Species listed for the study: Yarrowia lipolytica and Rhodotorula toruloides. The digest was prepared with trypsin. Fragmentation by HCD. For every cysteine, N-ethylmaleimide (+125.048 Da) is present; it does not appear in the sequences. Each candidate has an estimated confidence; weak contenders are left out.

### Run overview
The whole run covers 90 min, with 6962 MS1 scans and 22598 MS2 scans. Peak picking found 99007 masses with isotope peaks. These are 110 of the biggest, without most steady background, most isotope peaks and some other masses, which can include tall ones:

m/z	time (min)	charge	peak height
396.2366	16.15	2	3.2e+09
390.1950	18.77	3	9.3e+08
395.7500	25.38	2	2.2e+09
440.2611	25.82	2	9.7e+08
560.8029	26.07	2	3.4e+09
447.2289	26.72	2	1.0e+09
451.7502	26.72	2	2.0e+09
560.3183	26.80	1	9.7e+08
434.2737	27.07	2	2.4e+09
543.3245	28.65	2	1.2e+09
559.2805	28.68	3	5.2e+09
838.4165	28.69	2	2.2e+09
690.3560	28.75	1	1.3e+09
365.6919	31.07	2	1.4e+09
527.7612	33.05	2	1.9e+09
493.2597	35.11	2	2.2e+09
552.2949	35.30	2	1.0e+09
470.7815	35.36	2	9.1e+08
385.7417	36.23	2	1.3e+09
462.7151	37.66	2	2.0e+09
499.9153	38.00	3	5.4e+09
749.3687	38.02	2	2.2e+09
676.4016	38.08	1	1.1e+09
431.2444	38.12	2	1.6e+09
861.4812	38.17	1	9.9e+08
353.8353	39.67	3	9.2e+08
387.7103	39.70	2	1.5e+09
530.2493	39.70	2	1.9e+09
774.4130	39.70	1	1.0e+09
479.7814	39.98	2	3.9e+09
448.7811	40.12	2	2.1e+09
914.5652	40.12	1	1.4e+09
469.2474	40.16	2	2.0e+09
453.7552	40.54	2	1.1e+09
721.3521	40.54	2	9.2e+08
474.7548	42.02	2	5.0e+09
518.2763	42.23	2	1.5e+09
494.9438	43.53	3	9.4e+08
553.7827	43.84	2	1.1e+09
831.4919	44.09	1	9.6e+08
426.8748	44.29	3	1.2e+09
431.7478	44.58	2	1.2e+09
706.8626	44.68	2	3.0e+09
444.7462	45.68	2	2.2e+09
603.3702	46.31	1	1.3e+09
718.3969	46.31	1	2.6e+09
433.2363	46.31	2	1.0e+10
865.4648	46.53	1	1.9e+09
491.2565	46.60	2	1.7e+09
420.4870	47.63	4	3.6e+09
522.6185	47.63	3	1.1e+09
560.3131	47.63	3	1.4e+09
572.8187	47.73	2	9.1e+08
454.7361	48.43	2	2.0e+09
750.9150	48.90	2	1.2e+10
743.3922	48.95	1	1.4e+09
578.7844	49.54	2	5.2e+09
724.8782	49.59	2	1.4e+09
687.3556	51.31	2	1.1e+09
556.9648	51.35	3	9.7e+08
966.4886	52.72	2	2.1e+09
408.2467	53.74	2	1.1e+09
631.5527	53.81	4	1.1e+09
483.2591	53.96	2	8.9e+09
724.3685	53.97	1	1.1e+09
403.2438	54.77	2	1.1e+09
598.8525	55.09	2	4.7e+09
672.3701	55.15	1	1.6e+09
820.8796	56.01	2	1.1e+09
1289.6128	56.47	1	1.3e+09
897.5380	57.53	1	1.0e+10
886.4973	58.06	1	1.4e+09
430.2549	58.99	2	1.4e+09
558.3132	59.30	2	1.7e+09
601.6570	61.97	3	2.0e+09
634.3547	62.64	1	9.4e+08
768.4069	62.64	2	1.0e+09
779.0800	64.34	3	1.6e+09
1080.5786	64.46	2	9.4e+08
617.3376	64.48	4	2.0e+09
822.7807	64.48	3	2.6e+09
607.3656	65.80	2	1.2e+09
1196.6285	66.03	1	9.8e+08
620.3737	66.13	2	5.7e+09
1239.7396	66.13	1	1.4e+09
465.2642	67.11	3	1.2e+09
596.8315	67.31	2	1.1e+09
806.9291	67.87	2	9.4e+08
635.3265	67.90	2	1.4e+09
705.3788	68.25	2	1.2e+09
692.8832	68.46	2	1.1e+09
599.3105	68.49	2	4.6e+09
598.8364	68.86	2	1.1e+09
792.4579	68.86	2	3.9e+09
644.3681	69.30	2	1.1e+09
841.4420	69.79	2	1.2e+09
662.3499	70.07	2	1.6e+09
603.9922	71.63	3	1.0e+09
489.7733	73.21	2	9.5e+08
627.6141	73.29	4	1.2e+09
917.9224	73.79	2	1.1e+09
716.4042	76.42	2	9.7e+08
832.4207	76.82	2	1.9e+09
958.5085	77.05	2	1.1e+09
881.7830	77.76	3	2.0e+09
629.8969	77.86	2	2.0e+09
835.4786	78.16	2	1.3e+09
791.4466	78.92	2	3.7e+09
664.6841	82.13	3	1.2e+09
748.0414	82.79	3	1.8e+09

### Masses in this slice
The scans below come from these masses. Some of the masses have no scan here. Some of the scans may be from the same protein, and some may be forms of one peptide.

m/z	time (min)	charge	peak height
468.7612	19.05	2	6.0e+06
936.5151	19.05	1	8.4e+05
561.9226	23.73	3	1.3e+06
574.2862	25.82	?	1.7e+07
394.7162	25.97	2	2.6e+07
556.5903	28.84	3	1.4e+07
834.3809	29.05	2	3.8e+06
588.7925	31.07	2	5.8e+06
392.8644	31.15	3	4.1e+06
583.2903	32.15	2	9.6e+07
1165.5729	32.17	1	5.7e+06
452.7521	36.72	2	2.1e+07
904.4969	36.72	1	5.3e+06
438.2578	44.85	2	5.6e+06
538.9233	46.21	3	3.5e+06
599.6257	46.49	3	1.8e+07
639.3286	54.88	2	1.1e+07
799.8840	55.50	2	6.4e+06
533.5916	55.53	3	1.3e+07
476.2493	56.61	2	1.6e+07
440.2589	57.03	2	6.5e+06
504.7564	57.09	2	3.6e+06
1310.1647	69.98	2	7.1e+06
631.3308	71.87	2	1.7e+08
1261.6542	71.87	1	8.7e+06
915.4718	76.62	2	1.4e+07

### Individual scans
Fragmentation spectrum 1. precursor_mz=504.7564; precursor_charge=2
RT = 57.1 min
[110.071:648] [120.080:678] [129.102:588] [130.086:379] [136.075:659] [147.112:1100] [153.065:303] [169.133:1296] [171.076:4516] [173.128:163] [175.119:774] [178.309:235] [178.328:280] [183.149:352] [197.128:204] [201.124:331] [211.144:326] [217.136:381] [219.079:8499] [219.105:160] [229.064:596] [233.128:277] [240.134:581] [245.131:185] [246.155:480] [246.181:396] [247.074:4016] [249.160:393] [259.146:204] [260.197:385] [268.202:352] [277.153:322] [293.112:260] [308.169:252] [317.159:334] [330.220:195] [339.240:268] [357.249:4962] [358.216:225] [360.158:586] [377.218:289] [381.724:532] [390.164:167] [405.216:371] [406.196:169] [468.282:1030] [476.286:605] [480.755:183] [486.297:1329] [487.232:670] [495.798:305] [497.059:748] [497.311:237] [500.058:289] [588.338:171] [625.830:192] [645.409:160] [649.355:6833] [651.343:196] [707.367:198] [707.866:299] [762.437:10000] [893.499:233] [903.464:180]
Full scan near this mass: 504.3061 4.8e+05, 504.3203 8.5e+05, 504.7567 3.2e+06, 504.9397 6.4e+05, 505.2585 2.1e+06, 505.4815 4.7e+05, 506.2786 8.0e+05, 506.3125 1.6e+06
Fragment ions:
mz,ion
147.112,y1
260.197,y2
357.249,y3
486.297,y4
649.355,y5
762.437,y6
381.724,y6++
247.074,b2
360.158,b3
129.102,y1-H2O
130.086,y1-NH3
339.240,y3-H2O
468.282,y4-H2O
229.064,b2-H2O
219.079,a2
183.149,PL-CO internal
211.144,PL internal
217.136,ML-CO internal
245.131,ML internal
249.160,LY-CO internal
277.153,LY internal
293.112,YE internal
390.164,YEP internal
406.196,LYE internal
136.075,Y immonium
Suggested sequence: DMLYEPLK (99%)

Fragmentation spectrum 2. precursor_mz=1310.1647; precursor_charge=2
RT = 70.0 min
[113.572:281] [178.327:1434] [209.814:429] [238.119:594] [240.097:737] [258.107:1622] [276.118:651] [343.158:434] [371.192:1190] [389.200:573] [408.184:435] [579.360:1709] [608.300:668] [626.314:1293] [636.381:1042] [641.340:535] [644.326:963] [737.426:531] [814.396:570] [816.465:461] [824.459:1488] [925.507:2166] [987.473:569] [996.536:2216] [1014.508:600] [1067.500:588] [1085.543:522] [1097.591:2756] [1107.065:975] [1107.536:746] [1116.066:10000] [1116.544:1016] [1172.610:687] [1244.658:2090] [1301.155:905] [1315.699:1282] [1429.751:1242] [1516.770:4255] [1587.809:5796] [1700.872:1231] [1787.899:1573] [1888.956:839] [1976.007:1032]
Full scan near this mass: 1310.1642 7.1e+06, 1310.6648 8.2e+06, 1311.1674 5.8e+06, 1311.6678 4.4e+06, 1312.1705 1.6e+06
Fragment ions:
mz,ion
579.360,y5
636.381,y6
737.426,y7
824.459,y8
925.507,y9
996.536,y10
1097.591,y11
1244.658,y12
1315.699,y13
1429.751,y14
1516.770,y15
1587.809,y16
1700.872,y17
1787.899,y18
1888.956,y19
1976.007,y20
1116.066,y23++
1172.610,y24++
276.118,b3
389.200,b4
644.326,b7
1107.065,y23-H2O++
1107.536,y23-NH3++
258.107,b3-H2O
371.192,b4-H2O
626.314,b7-H2O
814.396,b9-H2O
1014.508,b11-H2O
1085.543,b12-H2O
1301.155,prec-H2O++
343.158,PSAS internal
Suggested sequence: SSTLPSASTSIASNAFTATSTGPPPIR (99%)

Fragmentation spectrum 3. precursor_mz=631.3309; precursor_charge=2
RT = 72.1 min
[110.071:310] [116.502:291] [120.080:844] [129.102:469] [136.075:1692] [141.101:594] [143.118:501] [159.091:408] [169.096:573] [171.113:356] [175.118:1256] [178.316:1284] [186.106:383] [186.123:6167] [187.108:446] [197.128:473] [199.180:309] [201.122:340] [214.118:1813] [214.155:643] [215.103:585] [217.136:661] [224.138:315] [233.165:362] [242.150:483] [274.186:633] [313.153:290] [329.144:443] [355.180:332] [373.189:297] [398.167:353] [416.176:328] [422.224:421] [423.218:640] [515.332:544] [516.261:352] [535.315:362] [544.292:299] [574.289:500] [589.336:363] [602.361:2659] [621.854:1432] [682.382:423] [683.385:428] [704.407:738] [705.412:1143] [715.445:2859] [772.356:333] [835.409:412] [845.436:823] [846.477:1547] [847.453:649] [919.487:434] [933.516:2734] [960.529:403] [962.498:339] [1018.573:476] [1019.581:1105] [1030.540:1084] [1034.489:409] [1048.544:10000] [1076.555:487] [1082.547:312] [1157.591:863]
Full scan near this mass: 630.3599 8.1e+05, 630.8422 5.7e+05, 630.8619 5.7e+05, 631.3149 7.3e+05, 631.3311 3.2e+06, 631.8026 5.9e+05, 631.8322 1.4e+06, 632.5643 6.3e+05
Fragment ions:
mz,ion
175.118,y1
274.186,y2
515.332,y4
602.361,y5
715.445,y6
846.477,y7
933.516,y8
1048.544,y9
214.118,b2
329.144,b3
416.176,b4
1030.540,y9-H2O
516.261,y9-NH3++
398.167,b4-H2O
186.123,a2
187.108,VD-CO internal
201.122,LS internal
214.155,QI-CO internal
215.103,VD internal
242.150,QI internal
Suggested sequence: NVDSMLSQIVR (99%)

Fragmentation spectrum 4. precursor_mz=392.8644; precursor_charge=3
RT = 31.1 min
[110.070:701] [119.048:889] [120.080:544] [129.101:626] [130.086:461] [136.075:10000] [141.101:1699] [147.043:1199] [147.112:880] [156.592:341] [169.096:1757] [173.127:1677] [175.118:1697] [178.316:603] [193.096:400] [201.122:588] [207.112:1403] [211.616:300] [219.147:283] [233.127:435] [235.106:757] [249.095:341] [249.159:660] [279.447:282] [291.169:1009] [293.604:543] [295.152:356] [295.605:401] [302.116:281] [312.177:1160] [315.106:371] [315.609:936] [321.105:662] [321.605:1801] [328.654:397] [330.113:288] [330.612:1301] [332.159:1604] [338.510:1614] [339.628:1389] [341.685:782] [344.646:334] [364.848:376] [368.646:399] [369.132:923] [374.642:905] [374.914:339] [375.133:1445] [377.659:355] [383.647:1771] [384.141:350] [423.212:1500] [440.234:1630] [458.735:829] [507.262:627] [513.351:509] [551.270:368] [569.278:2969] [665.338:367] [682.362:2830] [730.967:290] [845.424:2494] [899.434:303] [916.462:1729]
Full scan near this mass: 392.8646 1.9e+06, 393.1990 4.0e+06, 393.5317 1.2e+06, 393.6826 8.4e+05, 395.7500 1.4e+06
Fragment ions:
mz,ion
175.118,y1
312.177,y2
156.592,y2++
440.234,y3
569.278,y4
682.362,y5
341.685,y5++
845.424,y6
423.212,y6++
916.462,y7
458.735,y7++
507.262,y8++
338.510,y8+++
332.159,b3
295.152,y2-NH3
551.270,y4-H2O
665.338,y5-NH3
899.434,y7-NH3
233.127,a2
141.101,PA-CO internal
169.096,PA internal
207.112,AY-CO internal
235.106,AY internal
110.070,H immonium
136.075,Y immonium
Suggested sequence: YPAYLEQHR (99%)

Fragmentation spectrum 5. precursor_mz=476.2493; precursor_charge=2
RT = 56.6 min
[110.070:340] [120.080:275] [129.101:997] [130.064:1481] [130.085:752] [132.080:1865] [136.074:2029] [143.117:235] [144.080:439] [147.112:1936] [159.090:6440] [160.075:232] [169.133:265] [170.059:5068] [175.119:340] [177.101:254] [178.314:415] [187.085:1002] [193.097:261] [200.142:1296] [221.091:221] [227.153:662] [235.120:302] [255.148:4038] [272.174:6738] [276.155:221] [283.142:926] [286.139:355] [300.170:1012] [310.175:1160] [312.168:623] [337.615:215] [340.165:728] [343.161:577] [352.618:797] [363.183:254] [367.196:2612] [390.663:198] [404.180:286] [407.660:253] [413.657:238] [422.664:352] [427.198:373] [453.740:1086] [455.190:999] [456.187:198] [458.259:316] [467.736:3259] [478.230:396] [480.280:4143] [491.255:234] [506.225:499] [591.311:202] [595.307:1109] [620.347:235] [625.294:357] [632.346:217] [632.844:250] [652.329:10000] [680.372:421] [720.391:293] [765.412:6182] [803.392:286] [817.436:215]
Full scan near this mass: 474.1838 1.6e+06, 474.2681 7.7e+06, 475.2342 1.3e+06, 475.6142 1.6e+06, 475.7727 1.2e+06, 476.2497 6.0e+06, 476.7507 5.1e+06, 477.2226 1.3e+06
Fragment ions:
mz,ion
147.112,y1
310.175,y2
367.196,y3
480.280,y4
595.307,y5
652.329,y6
765.412,y7
300.170,b2
129.101,y1-H2O
130.085,y1-NH3
272.174,a2
467.736,prec-NH3++
193.097,GY-CO internal
221.091,GY internal
286.139,LGD internal
343.161,GDIG internal
136.074,Y immonium
159.090,W immonium
Suggested sequence: WLGDIGYK (99%)

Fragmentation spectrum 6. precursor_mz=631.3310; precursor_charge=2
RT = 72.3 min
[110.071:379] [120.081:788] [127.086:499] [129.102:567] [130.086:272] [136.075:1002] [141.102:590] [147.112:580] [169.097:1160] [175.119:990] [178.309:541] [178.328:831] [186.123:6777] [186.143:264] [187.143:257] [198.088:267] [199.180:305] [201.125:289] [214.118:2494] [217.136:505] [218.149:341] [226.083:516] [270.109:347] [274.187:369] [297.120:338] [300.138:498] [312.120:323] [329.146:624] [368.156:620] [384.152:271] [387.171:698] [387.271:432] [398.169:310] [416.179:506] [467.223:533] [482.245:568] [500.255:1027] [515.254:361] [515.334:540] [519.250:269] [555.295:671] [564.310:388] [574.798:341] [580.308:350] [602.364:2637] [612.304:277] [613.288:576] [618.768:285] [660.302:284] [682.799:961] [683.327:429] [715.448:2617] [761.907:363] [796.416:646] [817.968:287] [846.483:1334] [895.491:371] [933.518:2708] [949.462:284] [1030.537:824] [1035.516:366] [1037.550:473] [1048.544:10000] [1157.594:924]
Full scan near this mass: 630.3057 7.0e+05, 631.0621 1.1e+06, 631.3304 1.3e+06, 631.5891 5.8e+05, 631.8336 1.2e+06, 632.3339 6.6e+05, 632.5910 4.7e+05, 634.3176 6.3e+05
Same precursor as scan 3 and at about the same time. The peaks in common include scan 3's y1, y2, y4, y5, y6, y7, y8 and y9.
Fragment ions:
mz,ion
175.119,y1
274.187,y2
387.271,y3
515.334,y4
602.364,y5
715.448,y6
846.483,y7
933.518,y8
1048.544,y9
214.118,b2
329.146,b3
416.179,b4
660.302,b6
1030.537,y9-H2O
312.120,b3-NH3
398.169,b4-H2O
186.123,a2
201.125,LS internal
Suggested sequence: NVDSMLSQIVR (99%)

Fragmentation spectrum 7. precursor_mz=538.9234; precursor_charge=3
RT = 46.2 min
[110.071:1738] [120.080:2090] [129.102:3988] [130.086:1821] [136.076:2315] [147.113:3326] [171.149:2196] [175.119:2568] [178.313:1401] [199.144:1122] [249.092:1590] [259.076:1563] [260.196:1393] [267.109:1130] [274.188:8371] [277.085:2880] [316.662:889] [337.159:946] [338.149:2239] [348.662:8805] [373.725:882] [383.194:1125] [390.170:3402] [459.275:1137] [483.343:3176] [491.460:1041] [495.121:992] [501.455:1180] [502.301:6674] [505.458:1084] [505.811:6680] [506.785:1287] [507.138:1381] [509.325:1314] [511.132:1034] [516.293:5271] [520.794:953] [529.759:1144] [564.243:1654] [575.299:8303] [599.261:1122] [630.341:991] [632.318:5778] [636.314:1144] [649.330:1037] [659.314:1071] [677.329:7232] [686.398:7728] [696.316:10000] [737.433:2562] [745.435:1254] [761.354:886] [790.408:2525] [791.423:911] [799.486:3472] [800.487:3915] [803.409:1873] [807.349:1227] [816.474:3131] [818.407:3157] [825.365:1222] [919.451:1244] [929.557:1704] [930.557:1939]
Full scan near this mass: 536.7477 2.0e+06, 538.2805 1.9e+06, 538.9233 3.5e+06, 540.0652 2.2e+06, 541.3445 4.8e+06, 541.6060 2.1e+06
Fragment ions:
mz,ion
175.119,y1
599.261,y4
696.316,y5
348.662,y5++
825.365,y6
267.109,b2
338.149,b3
564.243,b5
677.329,b6
790.408,b7
919.451,b8
632.318,y5-CH4SO
316.662,y5-CH4SO++
807.349,y6-H2O
659.314,b6-H2O
649.330,a6
110.071,H immonium
136.076,Y immonium
Suggested sequence: EHAPELLEPM(ox)NYR (99%)

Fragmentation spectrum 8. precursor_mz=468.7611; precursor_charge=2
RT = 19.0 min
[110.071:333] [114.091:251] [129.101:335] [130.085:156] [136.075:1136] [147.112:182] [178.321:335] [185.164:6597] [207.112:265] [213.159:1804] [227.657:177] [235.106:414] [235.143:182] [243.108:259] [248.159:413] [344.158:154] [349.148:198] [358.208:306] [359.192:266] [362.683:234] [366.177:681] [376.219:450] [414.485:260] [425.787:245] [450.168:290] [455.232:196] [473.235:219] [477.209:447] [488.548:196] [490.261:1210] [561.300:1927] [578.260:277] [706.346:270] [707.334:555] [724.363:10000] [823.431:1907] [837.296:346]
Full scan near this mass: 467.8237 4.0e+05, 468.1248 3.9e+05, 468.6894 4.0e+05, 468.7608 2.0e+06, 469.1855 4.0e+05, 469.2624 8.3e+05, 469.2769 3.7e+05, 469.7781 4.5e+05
Fragment ions:
mz,ion
147.112,y1
248.159,y2
490.261,y4
724.363,y6
362.683,y6++
823.431,y7
213.159,b2
376.219,b3
561.300,b5
129.101,y1-H2O
130.085,y1-NH3
359.192,y3-NH3
473.235,y4-NH3
706.346,y6-H2O
707.334,y6-NH3
358.208,b3-H2O
185.164,a2
207.112,YA-CO internal
235.106,YA internal
243.108,NQ internal
344.158,NQT internal
349.148,YAN internal
477.209,YANQ internal
136.075,Y immonium
Suggested sequence: IVYANQTK (99%)

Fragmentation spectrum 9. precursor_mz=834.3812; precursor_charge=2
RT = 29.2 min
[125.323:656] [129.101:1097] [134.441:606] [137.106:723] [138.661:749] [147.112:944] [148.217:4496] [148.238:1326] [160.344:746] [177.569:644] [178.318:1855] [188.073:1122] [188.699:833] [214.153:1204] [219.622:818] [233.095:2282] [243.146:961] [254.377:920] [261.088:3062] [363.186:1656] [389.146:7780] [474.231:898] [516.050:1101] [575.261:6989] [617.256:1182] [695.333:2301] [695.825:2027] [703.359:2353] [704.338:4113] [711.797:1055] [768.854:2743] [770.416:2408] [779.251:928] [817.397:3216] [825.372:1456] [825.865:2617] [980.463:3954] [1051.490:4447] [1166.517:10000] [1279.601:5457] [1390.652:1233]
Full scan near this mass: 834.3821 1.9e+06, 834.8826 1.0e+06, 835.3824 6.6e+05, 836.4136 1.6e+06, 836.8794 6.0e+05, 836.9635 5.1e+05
Fragment ions:
mz,ion
147.112,y1
363.186,y3
575.261,y5
703.359,y6
817.397,y7
980.463,y8
1051.490,y9
1166.517,y10
1279.601,y11
704.338,y12++
768.854,y13++
261.088,b2
389.146,b3
617.256,b5
129.101,y1-H2O
1390.652,y12-NH3
695.333,y12-H2O++
695.825,y12-NH3++
233.095,a2
825.372,prec-H2O++
825.865,prec-NH3++
Suggested sequence: MEQIDAYNKPDSEK (99%)

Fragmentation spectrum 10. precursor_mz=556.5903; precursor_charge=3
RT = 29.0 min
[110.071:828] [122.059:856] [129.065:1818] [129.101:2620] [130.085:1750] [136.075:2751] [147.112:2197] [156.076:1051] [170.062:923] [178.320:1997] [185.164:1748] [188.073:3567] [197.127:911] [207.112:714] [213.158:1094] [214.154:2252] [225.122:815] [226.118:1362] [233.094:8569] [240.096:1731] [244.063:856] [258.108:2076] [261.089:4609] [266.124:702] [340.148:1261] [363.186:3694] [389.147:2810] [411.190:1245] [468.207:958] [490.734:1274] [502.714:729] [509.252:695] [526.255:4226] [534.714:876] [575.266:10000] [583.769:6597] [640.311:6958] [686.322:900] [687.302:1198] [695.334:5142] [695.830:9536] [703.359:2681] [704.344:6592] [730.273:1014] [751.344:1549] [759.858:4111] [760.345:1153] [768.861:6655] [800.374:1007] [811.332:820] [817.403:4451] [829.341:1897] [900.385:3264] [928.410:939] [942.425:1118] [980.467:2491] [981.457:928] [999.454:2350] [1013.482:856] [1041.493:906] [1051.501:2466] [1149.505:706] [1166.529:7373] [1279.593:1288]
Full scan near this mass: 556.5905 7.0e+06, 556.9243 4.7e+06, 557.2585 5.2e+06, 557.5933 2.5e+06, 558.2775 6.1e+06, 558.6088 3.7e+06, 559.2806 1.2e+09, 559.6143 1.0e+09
The same neutral mass as scan 9, at another charge and at about the same time. Recurring here: scan 9's y5, y6, y7, y8, y9, y10, y12++ and y13++.
Fragment ions:
mz,ion
147.112,y1
363.186,y3
575.266,y5
703.359,y6
817.403,y7
980.467,y8
490.734,y8++
1051.501,y9
526.255,y9++
1166.529,y10
583.769,y10++
640.311,y11++
704.344,y12++
768.861,y13++
261.089,b2
389.147,b3
129.101,y1-H2O
130.085,y1-NH3
800.374,y7-NH3
1149.505,y10-NH3
695.334,y12-H2O++
695.830,y12-NH3++
759.858,y13-H2O++
760.345,y13-NH3++
233.094,a2
240.096,EQ-H2O internal
258.108,EQ internal
136.075,Y immonium
Suggested sequence: MEQIDAYNKPDSEK (99%)

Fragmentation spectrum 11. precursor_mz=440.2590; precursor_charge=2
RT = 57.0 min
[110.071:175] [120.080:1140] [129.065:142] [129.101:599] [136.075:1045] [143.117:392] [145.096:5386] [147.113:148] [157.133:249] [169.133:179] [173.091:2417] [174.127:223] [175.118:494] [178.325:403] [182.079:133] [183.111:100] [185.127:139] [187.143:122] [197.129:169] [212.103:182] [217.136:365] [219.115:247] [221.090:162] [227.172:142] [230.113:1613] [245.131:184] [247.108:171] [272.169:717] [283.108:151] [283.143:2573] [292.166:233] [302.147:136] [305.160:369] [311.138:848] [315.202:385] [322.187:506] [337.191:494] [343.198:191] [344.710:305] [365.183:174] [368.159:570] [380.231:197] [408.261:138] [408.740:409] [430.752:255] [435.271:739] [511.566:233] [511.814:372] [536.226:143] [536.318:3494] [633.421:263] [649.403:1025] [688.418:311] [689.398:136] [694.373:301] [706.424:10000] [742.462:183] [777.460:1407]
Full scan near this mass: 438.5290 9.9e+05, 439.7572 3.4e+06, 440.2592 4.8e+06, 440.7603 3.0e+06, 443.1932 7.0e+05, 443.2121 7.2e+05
Fragment ions:
mz,ion
175.118,y1
322.187,y2
435.271,y3
536.318,y4
649.403,y5
706.424,y6
777.460,y7
173.091,b2
230.113,b3
343.198,b4
305.160,y2-NH3
688.418,y6-H2O
689.398,y6-NH3
344.710,y6-H2O++
380.231,y7-H2O++
212.103,b3-H2O
145.096,a2
315.202,a4
430.752,prec-H2O++
129.065,AG internal
120.080,F immonium
Suggested sequence: TAGLTIFR via the M+1 peak (99%)

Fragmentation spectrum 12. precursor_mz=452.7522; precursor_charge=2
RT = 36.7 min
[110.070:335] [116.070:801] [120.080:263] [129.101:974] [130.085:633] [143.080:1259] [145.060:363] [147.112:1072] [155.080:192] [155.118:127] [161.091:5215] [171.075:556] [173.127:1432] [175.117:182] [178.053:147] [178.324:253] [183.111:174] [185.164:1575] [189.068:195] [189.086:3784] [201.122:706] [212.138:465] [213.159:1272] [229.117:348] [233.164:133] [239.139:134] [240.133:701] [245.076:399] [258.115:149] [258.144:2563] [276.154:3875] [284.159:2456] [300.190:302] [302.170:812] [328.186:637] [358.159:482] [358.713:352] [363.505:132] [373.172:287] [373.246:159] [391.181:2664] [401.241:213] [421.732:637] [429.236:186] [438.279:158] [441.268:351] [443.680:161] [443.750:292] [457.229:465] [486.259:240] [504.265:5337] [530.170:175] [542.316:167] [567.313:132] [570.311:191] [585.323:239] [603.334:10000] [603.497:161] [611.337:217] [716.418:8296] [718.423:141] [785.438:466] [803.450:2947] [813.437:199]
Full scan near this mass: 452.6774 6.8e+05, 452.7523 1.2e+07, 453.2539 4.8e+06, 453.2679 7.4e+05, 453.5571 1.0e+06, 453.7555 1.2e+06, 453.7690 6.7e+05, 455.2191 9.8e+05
Fragment ions:
mz,ion
147.112,y1
276.154,y2
391.181,y3
504.265,y4
603.334,y5
716.418,y6
358.713,y6++
803.450,y7
189.086,b2
302.170,b3
401.241,b4
129.101,y1-H2O
130.085,y1-NH3
258.144,y2-H2O
373.172,y3-H2O
486.259,y4-H2O
585.323,y5-H2O
785.438,y7-H2O
171.075,b2-H2O
284.159,b3-H2O
611.337,b6-H2O
161.091,a2
373.246,a4
443.750,prec-H2O++
173.127,SI-CO internal
183.111,SI-H2O internal
185.164,IV-CO internal
201.122,SI internal
213.159,IV internal
229.117,LD internal
245.076,DE internal
300.190,SIV internal
328.186,VLD internal
358.159,LDE internal
441.268,IVLD internal
457.229,VLDE internal
Suggested sequence: TSIVLDEK (99%)

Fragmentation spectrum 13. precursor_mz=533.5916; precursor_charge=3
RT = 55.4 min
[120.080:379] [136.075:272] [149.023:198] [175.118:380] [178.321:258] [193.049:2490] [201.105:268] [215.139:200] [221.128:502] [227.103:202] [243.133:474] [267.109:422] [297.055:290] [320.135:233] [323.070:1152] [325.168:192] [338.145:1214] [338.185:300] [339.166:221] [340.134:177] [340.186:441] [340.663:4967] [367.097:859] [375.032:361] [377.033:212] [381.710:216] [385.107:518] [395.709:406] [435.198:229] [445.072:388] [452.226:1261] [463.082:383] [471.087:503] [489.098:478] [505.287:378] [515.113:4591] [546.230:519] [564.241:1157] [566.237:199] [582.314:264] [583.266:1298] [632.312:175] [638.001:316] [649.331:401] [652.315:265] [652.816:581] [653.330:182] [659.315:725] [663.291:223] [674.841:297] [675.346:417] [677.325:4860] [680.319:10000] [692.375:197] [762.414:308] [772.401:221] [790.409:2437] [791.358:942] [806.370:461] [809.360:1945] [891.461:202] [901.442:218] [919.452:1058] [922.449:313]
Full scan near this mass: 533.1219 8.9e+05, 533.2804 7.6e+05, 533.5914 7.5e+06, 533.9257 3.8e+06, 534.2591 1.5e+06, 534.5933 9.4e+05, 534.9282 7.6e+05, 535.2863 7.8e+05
Relative to scan 7, the neutral mass is about 16.00 Da lighter. Shared peaks include scan 7's b2, b3, b5, b6, b7, b8 and y1. Shifted by that mass, divided by the ion's charge: that scan's y4 to 583.266, y5 to 680.319, y5++ to 340.663, y6 to 809.360.
Fragment ions:
mz,ion
175.118,y1
338.185,y2
452.226,y3
583.266,y4
680.319,y5
340.663,y5++
809.360,y6
922.449,y7
267.109,b2
338.145,b3
435.198,b4
564.241,b5
677.325,b6
339.166,b6++
790.409,b7
395.709,b7++
919.452,b8
566.237,y4-NH3
663.291,y5-NH3
791.358,y6-H2O
320.135,b3-H2O
546.230,b5-H2O
659.315,b6-H2O
772.401,b7-H2O
901.442,b8-H2O
649.331,a6
762.414,a7
891.461,a8
215.139,EL-CO internal
227.103,PE internal
243.133,EL internal
340.186,PEL internal
582.314,PELLE internal
136.075,Y immonium
Suggested sequence: EHAPELLEPMNYR (99%)

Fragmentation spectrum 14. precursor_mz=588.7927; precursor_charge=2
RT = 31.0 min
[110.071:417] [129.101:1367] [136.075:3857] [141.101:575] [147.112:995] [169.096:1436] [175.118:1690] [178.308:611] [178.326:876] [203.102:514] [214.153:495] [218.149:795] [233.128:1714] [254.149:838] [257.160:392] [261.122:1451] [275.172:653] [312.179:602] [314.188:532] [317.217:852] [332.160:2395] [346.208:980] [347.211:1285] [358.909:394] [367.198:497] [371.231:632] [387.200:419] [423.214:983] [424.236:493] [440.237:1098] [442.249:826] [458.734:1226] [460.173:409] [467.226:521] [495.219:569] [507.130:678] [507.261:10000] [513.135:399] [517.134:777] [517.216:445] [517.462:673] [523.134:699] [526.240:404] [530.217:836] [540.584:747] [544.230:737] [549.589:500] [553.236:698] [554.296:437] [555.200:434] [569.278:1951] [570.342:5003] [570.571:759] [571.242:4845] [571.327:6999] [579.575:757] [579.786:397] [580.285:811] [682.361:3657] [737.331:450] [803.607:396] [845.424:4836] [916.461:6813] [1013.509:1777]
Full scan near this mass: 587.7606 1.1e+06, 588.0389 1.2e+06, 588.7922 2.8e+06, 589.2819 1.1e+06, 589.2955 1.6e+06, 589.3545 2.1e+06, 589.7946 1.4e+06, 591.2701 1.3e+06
The same neutral mass as scan 4, at another charge and at about the same time. The peaks in common include scan 4's y3, y4, y5, y6, y6++, y7, y7++ and y8++.
Fragment ions:
mz,ion
175.118,y1
312.179,y2
440.237,y3
569.278,y4
682.361,y5
845.424,y6
423.214,y6++
916.461,y7
458.734,y7++
1013.509,y8
507.261,y8++
261.122,b2
332.160,b3
495.219,b4
233.128,a2
467.226,a4
579.786,prec-H2O++
580.285,prec-NH3++
141.101,PA-CO internal
169.096,PA internal
110.071,H immonium
136.075,Y immonium
Suggested sequence: YPAYLEQHR (99%)

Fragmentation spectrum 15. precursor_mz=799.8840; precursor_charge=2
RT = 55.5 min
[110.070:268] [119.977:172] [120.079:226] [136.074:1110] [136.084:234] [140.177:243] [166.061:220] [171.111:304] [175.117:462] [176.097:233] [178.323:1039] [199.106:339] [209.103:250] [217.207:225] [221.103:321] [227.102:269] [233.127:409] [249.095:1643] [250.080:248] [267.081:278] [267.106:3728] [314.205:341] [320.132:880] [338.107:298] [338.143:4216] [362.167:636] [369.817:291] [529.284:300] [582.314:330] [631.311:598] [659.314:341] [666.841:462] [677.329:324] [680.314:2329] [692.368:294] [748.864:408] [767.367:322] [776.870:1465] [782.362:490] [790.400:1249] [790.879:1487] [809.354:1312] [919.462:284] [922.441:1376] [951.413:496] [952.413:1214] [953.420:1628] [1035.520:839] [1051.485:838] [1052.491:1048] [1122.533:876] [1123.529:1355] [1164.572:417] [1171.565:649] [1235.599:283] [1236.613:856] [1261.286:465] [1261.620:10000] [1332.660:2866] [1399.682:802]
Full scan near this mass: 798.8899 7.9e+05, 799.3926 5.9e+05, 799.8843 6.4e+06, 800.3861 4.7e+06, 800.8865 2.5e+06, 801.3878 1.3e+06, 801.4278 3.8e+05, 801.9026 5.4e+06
Same neutral mass as scan 13, in a different charge state and at about the same time. Recurring here: that scan's b3, b6, b7, b8, y1, y5, y6 and y7.
Fragment ions:
mz,ion
175.117,y1
680.314,y5
809.354,y6
922.441,y7
1035.520,y8
1164.572,y9
1261.620,y10
631.311,y10++
1332.660,y11
666.841,y11++
267.106,b2
338.143,b3
677.329,b6
790.400,b7
919.462,b8
249.095,b2-H2O
320.132,b3-H2O
659.314,b6-H2O
790.879,prec-H2O++
199.106,PE-CO internal
209.103,HA internal
227.102,PE internal
110.070,H immonium
136.074,Y immonium
Suggested sequence: EHAPELLEPMNYR (99%)

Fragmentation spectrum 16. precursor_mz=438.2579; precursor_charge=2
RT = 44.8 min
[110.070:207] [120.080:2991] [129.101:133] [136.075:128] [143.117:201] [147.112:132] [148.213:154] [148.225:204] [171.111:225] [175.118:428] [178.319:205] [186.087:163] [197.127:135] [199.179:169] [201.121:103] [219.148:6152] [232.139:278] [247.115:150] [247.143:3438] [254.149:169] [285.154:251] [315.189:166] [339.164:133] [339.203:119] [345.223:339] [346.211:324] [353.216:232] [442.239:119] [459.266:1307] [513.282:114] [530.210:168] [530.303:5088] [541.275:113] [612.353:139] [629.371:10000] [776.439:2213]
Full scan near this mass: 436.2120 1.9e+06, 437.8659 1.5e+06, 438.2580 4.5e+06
Fragment ions:
mz,ion
175.118,y1
232.139,y2
345.223,y3
459.266,y4
530.303,y5
629.371,y6
315.189,y6++
776.439,y7
247.143,b2
346.211,b3
442.239,y4-NH3
513.282,b5-H2O
219.148,a2
143.117,VA-CO internal
171.111,VA internal
186.087,AN internal
285.154,VAN internal
120.080,F immonium
Suggested sequence: VFVANIGR (99%)

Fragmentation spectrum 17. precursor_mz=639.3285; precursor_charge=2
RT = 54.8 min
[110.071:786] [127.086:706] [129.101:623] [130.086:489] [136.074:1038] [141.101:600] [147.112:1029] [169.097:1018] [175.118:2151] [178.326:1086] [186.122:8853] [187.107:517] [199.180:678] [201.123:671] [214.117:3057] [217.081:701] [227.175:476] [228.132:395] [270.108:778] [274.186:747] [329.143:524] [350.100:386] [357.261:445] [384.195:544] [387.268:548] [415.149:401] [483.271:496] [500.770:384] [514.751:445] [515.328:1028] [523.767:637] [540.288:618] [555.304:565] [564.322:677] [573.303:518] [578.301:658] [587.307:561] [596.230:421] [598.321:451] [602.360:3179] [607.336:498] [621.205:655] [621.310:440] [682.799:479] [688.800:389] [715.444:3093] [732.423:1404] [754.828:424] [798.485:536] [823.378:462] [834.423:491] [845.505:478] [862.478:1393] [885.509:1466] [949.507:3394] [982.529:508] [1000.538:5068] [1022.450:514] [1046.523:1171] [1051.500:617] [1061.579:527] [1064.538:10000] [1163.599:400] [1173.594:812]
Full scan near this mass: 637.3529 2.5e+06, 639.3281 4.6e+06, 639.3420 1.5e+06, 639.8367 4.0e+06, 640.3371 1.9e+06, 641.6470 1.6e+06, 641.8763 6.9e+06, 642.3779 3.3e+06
Relative to scan 6, the neutral mass is about 15.99 Da heavier. Recurring here: that scan's b2, b3, y1, y2, y3, y4, y5 and y6. Shifted by that mass: scan 6's y7 to 862.478, y8 to 949.507, y9 to 1064.538.
Fragment ions:
mz,ion
175.118,y1
274.186,y2
387.268,y3
515.328,y4
602.360,y5
715.444,y6
862.478,y7
949.507,y8
1064.538,y9
1163.599,y10
214.117,b2
329.143,b3
798.485,y7-CH4SO
885.509,y8-CH4SO
1000.538,y9-CH4SO
1046.523,y9-H2O
523.767,y9-H2O++
573.303,y10-H2O++
186.122,a2
201.123,LS internal
350.100,DSM(ox) internal
Suggested sequence: NVDSM(ox)LSQIVR (99%)

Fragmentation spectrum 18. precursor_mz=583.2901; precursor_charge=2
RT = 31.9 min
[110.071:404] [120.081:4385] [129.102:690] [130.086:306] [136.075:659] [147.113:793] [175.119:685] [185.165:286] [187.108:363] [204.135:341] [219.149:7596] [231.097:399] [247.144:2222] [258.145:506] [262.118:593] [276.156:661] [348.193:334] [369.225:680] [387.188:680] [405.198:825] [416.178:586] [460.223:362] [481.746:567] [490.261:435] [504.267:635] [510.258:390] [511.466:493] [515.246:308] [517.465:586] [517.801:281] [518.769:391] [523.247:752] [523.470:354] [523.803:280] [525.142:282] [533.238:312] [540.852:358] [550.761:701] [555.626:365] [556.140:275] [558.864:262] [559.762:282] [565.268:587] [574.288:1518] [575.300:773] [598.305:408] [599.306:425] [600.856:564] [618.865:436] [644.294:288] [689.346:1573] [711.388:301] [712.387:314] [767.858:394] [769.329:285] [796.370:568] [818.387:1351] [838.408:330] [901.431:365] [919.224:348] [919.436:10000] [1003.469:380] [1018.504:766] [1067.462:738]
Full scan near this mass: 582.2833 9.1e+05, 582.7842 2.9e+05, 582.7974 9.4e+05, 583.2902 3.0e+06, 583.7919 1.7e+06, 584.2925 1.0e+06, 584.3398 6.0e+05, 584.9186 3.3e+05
Fragment ions:
mz,ion
147.113,y1
276.156,y2
405.198,y3
504.267,y4
575.300,y5
689.346,y6
818.387,y7
919.436,y8
460.223,y8++
1018.504,y9
247.144,b2
348.193,b3
129.102,y1-H2O
130.086,y1-NH3
258.145,y2-H2O
387.188,y3-H2O
901.431,y8-H2O
219.149,a2
574.288,prec-H2O++
231.097,TE internal
416.178,TENA internal
120.081,F immonium
Suggested sequence: FVTENAVEEK (99%)

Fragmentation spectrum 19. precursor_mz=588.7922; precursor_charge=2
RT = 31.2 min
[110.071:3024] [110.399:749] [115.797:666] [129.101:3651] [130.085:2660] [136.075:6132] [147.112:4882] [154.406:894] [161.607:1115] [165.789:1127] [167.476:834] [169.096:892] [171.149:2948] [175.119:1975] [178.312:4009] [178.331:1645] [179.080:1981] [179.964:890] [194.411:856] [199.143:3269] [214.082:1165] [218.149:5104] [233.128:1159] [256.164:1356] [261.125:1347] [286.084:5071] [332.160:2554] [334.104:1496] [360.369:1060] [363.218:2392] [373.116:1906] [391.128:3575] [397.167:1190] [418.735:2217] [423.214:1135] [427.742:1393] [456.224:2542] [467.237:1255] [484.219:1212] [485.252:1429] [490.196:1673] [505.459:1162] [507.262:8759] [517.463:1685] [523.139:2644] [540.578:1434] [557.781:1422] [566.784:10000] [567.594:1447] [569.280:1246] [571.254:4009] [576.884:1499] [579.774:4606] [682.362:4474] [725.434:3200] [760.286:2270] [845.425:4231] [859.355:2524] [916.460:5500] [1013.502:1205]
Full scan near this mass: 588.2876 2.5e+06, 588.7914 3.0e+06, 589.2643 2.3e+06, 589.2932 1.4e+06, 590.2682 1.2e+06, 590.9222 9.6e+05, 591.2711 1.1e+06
Same precursor as scan 14 and at about the same time. Shared peaks include scan 14's y1, y4, y5, y6, y6++, y7, y8 and y8++.
Fragment ions:
mz,ion
175.119,y1
569.280,y4
682.362,y5
845.425,y6
423.214,y6++
916.460,y7
1013.502,y8
507.262,y8++
261.125,b2
332.160,b3
233.128,a2
110.071,H immonium
136.075,Y immonium
Suggested sequence: YPAYLEQHR (99%)

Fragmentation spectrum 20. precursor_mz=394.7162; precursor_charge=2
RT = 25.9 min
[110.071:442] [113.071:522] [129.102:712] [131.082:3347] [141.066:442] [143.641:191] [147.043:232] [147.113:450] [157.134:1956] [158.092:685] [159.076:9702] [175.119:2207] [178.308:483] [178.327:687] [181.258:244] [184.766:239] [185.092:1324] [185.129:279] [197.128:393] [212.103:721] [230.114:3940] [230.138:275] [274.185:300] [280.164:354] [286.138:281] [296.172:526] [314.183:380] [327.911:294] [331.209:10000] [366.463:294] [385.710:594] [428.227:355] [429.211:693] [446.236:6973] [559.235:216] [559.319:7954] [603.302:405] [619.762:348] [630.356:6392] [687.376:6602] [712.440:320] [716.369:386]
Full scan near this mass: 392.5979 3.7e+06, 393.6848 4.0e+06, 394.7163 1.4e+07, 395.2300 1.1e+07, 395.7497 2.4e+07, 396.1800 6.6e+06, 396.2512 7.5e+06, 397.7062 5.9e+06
Fragment ions:
mz,ion
175.119,y1
274.185,y2
331.209,y3
446.236,y4
559.319,y5
280.164,y5++
630.356,y6
687.376,y7
159.076,b2
230.114,b3
158.092,y1-NH3
314.183,y3-NH3
428.227,y4-H2O
429.211,y4-NH3
141.066,b2-H2O
212.103,b3-H2O
131.082,a2
385.710,prec-H2O++
157.134,AL-CO internal
185.129,AL internal
286.138,LDG internal
Suggested sequence: TGALDGVR (99%)

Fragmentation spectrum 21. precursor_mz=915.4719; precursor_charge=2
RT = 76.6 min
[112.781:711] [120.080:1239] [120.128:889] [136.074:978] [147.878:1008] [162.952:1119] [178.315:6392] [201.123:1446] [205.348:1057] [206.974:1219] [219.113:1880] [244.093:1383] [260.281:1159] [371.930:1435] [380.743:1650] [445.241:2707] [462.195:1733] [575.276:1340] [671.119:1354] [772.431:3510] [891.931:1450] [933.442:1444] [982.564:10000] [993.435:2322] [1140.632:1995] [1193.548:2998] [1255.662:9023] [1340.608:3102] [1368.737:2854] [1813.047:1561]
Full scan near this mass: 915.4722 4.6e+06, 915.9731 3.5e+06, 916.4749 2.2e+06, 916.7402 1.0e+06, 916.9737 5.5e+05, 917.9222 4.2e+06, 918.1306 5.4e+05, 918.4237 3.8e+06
Fragment ions:
mz,ion
772.431,y8
982.564,y10
1140.632,y12
1255.662,y13
1368.737,y14
219.113,b2
462.195,b4
575.276,b5
244.093,DQ internal
120.080,F immonium
Suggested sequence: AFDQLN(deam)GTPLGGGIAELR (85%) or other (15%)

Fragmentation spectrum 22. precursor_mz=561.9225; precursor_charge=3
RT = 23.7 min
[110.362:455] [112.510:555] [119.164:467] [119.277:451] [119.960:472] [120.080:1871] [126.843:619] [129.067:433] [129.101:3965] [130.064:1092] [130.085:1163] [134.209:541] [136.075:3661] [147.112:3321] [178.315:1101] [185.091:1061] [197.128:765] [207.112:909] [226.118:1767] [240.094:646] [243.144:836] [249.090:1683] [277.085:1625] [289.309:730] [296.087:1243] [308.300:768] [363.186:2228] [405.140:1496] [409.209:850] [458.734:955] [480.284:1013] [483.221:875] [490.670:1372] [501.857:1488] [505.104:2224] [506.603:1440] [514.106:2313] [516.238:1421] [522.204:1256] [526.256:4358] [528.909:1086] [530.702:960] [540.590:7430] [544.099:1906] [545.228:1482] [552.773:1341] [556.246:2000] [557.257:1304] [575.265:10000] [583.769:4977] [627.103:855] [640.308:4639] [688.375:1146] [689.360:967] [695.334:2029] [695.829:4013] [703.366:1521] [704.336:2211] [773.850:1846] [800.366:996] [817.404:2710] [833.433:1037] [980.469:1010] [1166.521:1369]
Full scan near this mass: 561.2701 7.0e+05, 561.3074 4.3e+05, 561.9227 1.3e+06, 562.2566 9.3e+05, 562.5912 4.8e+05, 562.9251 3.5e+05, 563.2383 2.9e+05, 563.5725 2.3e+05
Compared with scan 10, the neutral mass is about 16.00 Da heavier. The peaks in common include that scan's y6, y7, y8, y9++, y10, y10++, y11++ and y12++. Moved by the same mass: scan 10's b2 to 277.085, b3 to 405.140.
Fragment ions:
mz,ion
147.112,y1
363.186,y3
575.265,y5
703.366,y6
817.404,y7
409.209,y7++
980.469,y8
526.256,y9++
1166.521,y10
583.769,y10++
640.308,y11++
704.336,y12++
277.085,b2
405.140,b3
129.101,y1-H2O
130.085,y1-NH3
557.257,y5-H2O
800.366,y7-NH3
695.334,y12-H2O++
695.829,y12-NH3++
249.090,a2
540.590,prec-CH4SO+++
556.246,prec-NH3+++
243.144,NK internal
136.075,Y immonium
Suggested sequence: M(ox)EQIDAYNKPDSEK (99%)

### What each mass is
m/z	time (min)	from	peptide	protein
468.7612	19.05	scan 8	IVYANQTK	BY PROTMAP: gi|472584647|gb|EMS22233.1| chromatin remodelling complex ATPase chain ISW1 [Rhodosporidium toruloides NP11] gi|647399247|emb|CDR43812.1| RHTO0S08e06172g1_1 [Rhodosporidium toruloides] (A0A0K3CEV6)
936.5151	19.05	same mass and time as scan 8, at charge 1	IVYANQTK	BY PROTMAP: gi|472584647|gb|EMS22233.1| chromatin remodelling complex ATPase chain ISW1 [Rhodosporidium toruloides NP11] gi|647399247|emb|CDR43812.1| RHTO0S08e06172g1_1 [Rhodosporidium toruloides] (A0A0K3CEV6)
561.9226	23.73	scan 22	M(ox)EQIDAYNKPDSEK	BY PROTMAP: gi|472584647|gb|EMS22233.1| chromatin remodelling complex ATPase chain ISW1 [Rhodosporidium toruloides NP11] gi|647399247|emb|CDR43812.1| RHTO0S08e06172g1_1 [Rhodosporidium toruloides] (A0A0K3CEV6)
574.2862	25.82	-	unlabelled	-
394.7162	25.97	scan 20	TGALDGVR	Uroporphyrin-III C-methyltransferase (A0A0K3CUD8)
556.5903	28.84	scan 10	MEQIDAYNKPDSEK	BY PROTMAP: gi|472584647|gb|EMS22233.1| chromatin remodelling complex ATPase chain ISW1 [Rhodosporidium toruloides NP11] gi|647399247|emb|CDR43812.1| RHTO0S08e06172g1_1 [Rhodosporidium toruloides] (A0A0K3CEV6)
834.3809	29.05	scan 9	MEQIDAYNKPDSEK	BY PROTMAP: gi|472584647|gb|EMS22233.1| chromatin remodelling complex ATPase chain ISW1 [Rhodosporidium toruloides NP11] gi|647399247|emb|CDR43812.1| RHTO0S08e06172g1_1 [Rhodosporidium toruloides] (A0A0K3CEV6)
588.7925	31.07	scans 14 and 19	YPAYLEQHR	BY PROTMAP: gi|472588542|gb|EMS26014.1| peroxisomal biogenesis factor 19 [Rhodosporidium toruloides NP11] gi|647396331|emb|CDR38412.1| RHTO0S03e09252g1_1 [Rhodosporidium toruloides] (A0A0K3CBW2)
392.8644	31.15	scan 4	YPAYLEQHR	BY PROTMAP: gi|472588542|gb|EMS26014.1| peroxisomal biogenesis factor 19 [Rhodosporidium toruloides NP11] gi|647396331|emb|CDR38412.1| RHTO0S03e09252g1_1 [Rhodosporidium toruloides] (A0A0K3CBW2)
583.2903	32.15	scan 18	FVTENAVEEK	BY PROTMAP: gi|472584647|gb|EMS22233.1| chromatin remodelling complex ATPase chain ISW1 [Rhodosporidium toruloides NP11] gi|647399247|emb|CDR43812.1| RHTO0S08e06172g1_1 [Rhodosporidium toruloides] (A0A0K3CEV6)
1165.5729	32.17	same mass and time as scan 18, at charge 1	FVTENAVEEK	BY PROTMAP: gi|472584647|gb|EMS22233.1| chromatin remodelling complex ATPase chain ISW1 [Rhodosporidium toruloides NP11] gi|647399247|emb|CDR43812.1| RHTO0S08e06172g1_1 [Rhodosporidium toruloides] (A0A0K3CEV6)
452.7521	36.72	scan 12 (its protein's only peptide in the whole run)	TSIVLDEK	Acyl-CoA dehydrogenase/oxidase, N-terminal and middle domain-containing protein (A0A0K3CKX0) (rests on one peptide)
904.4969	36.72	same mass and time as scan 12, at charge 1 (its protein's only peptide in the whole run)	TSIVLDEK	Acyl-CoA dehydrogenase/oxidase, N-terminal and middle domain-containing protein (A0A0K3CKX0) (rests on one peptide)
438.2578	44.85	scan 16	VFVANIGR	CPSF A subunit region-domain containing protein (A0A0K3CBU2)
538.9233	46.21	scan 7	EHAPELLEPM(ox)NYR	CPSF A subunit region-domain containing protein (A0A0K3CBU2)
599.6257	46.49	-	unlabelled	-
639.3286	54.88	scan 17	NVDSM(ox)LSQIVR	BY PROTMAP: gi|472584647|gb|EMS22233.1| chromatin remodelling complex ATPase chain ISW1 [Rhodosporidium toruloides NP11] gi|647399247|emb|CDR43812.1| RHTO0S08e06172g1_1 [Rhodosporidium toruloides] (A0A0K3CEV6)
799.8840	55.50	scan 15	EHAPELLEPMNYR	CPSF A subunit region-domain containing protein (A0A0K3CBU2)
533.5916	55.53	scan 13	EHAPELLEPMNYR	CPSF A subunit region-domain containing protein (A0A0K3CBU2)
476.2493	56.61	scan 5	WLGDIGYK	Uroporphyrin-III C-methyltransferase (A0A0K3CUD8)
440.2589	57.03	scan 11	TAGLTIFR via the M+1 peak	CPSF A subunit region-domain containing protein (A0A0K3CBU2)
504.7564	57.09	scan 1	DMLYEPLK	BY PROTMAP: gi|472588542|gb|EMS26014.1| peroxisomal biogenesis factor 19 [Rhodosporidium toruloides NP11] gi|647396331|emb|CDR38412.1| RHTO0S03e09252g1_1 [Rhodosporidium toruloides] (A0A0K3CBW2)
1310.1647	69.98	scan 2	SSTLPSASTSIASNAFTATSTGPPPIR	CPSF A subunit region-domain containing protein (A0A0K3CBU2)
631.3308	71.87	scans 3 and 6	NVDSMLSQIVR	BY PROTMAP: gi|472584647|gb|EMS22233.1| chromatin remodelling complex ATPase chain ISW1 [Rhodosporidium toruloides NP11] gi|647399247|emb|CDR43812.1| RHTO0S08e06172g1_1 [Rhodosporidium toruloides] (A0A0K3CEV6)
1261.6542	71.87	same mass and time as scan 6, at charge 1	NVDSMLSQIVR	BY PROTMAP: gi|472584647|gb|EMS22233.1| chromatin remodelling complex ATPase chain ISW1 [Rhodosporidium toruloides NP11] gi|647399247|emb|CDR43812.1| RHTO0S08e06172g1_1 [Rhodosporidium toruloides] (A0A0K3CEV6)
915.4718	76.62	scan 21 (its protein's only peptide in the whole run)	AFDQLN(deam)GTPLGGGIAELR	BY PROTMAP: gi|472582406|gb|EMS20092.1| RNA recognition motif domain containing protein [Rhodosporidium toruloides NP11] gi|647402466|emb|CDR48722.1| RHTO0S19e03246g1_1 [Rhodosporidium toruloides] (A0A0K3CQ26) (rests on one peptide)

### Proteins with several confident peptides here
- Scans 1, 4, 14 and 19: 2 peptides of BY PROTMAP: gi|472588542|gb|EMS26014.1| peroxisomal biogenesis factor 19 [Rhodosporidium toruloides NP11] gi|647396331|emb|CDR38412.1| RHTO0S03e09252g1_1 [Rhodosporidium toruloides] (FGENESH: predicted gene_1.492, A0A0K3CBW2). These scans cover residues 275-282 and 288-296 of its 388 residues.
- Scans 2, 7, 11, 13, 15 and 16: 4 peptides of CPSF A subunit region-domain containing protein (FGENESH: predicted gene_6.2, A0A0K3CBU2). These scans cover residues 248-274, 645-652, 996-1003 and 1218-1230 of its 1587 residues.
- Scans 3, 6, 8, 9, 10, 17, 18 and 22: 4 peptides of BY PROTMAP: gi|472584647|gb|EMS22233.1| chromatin remodelling complex ATPase chain ISW1 [Rhodosporidium toruloides NP11] gi|647399247|emb|CDR43812.1| RHTO0S08e06172g1_1 [Rhodosporidium toruloides] (FGENESH: predicted gene_5.508, A0A0K3CEV6). These scans cover residues 342-352, 597-610, 665-674 and 1004-1011 of its 1156 residues.
- Scans 5 and 20: 2 peptides of Uroporphyrin-III C-methyltransferase (FGENESH: predicted gene_14.267, A0A0K3CUD8). These scans cover residues 109-116 and 640-647 of its 673 residues.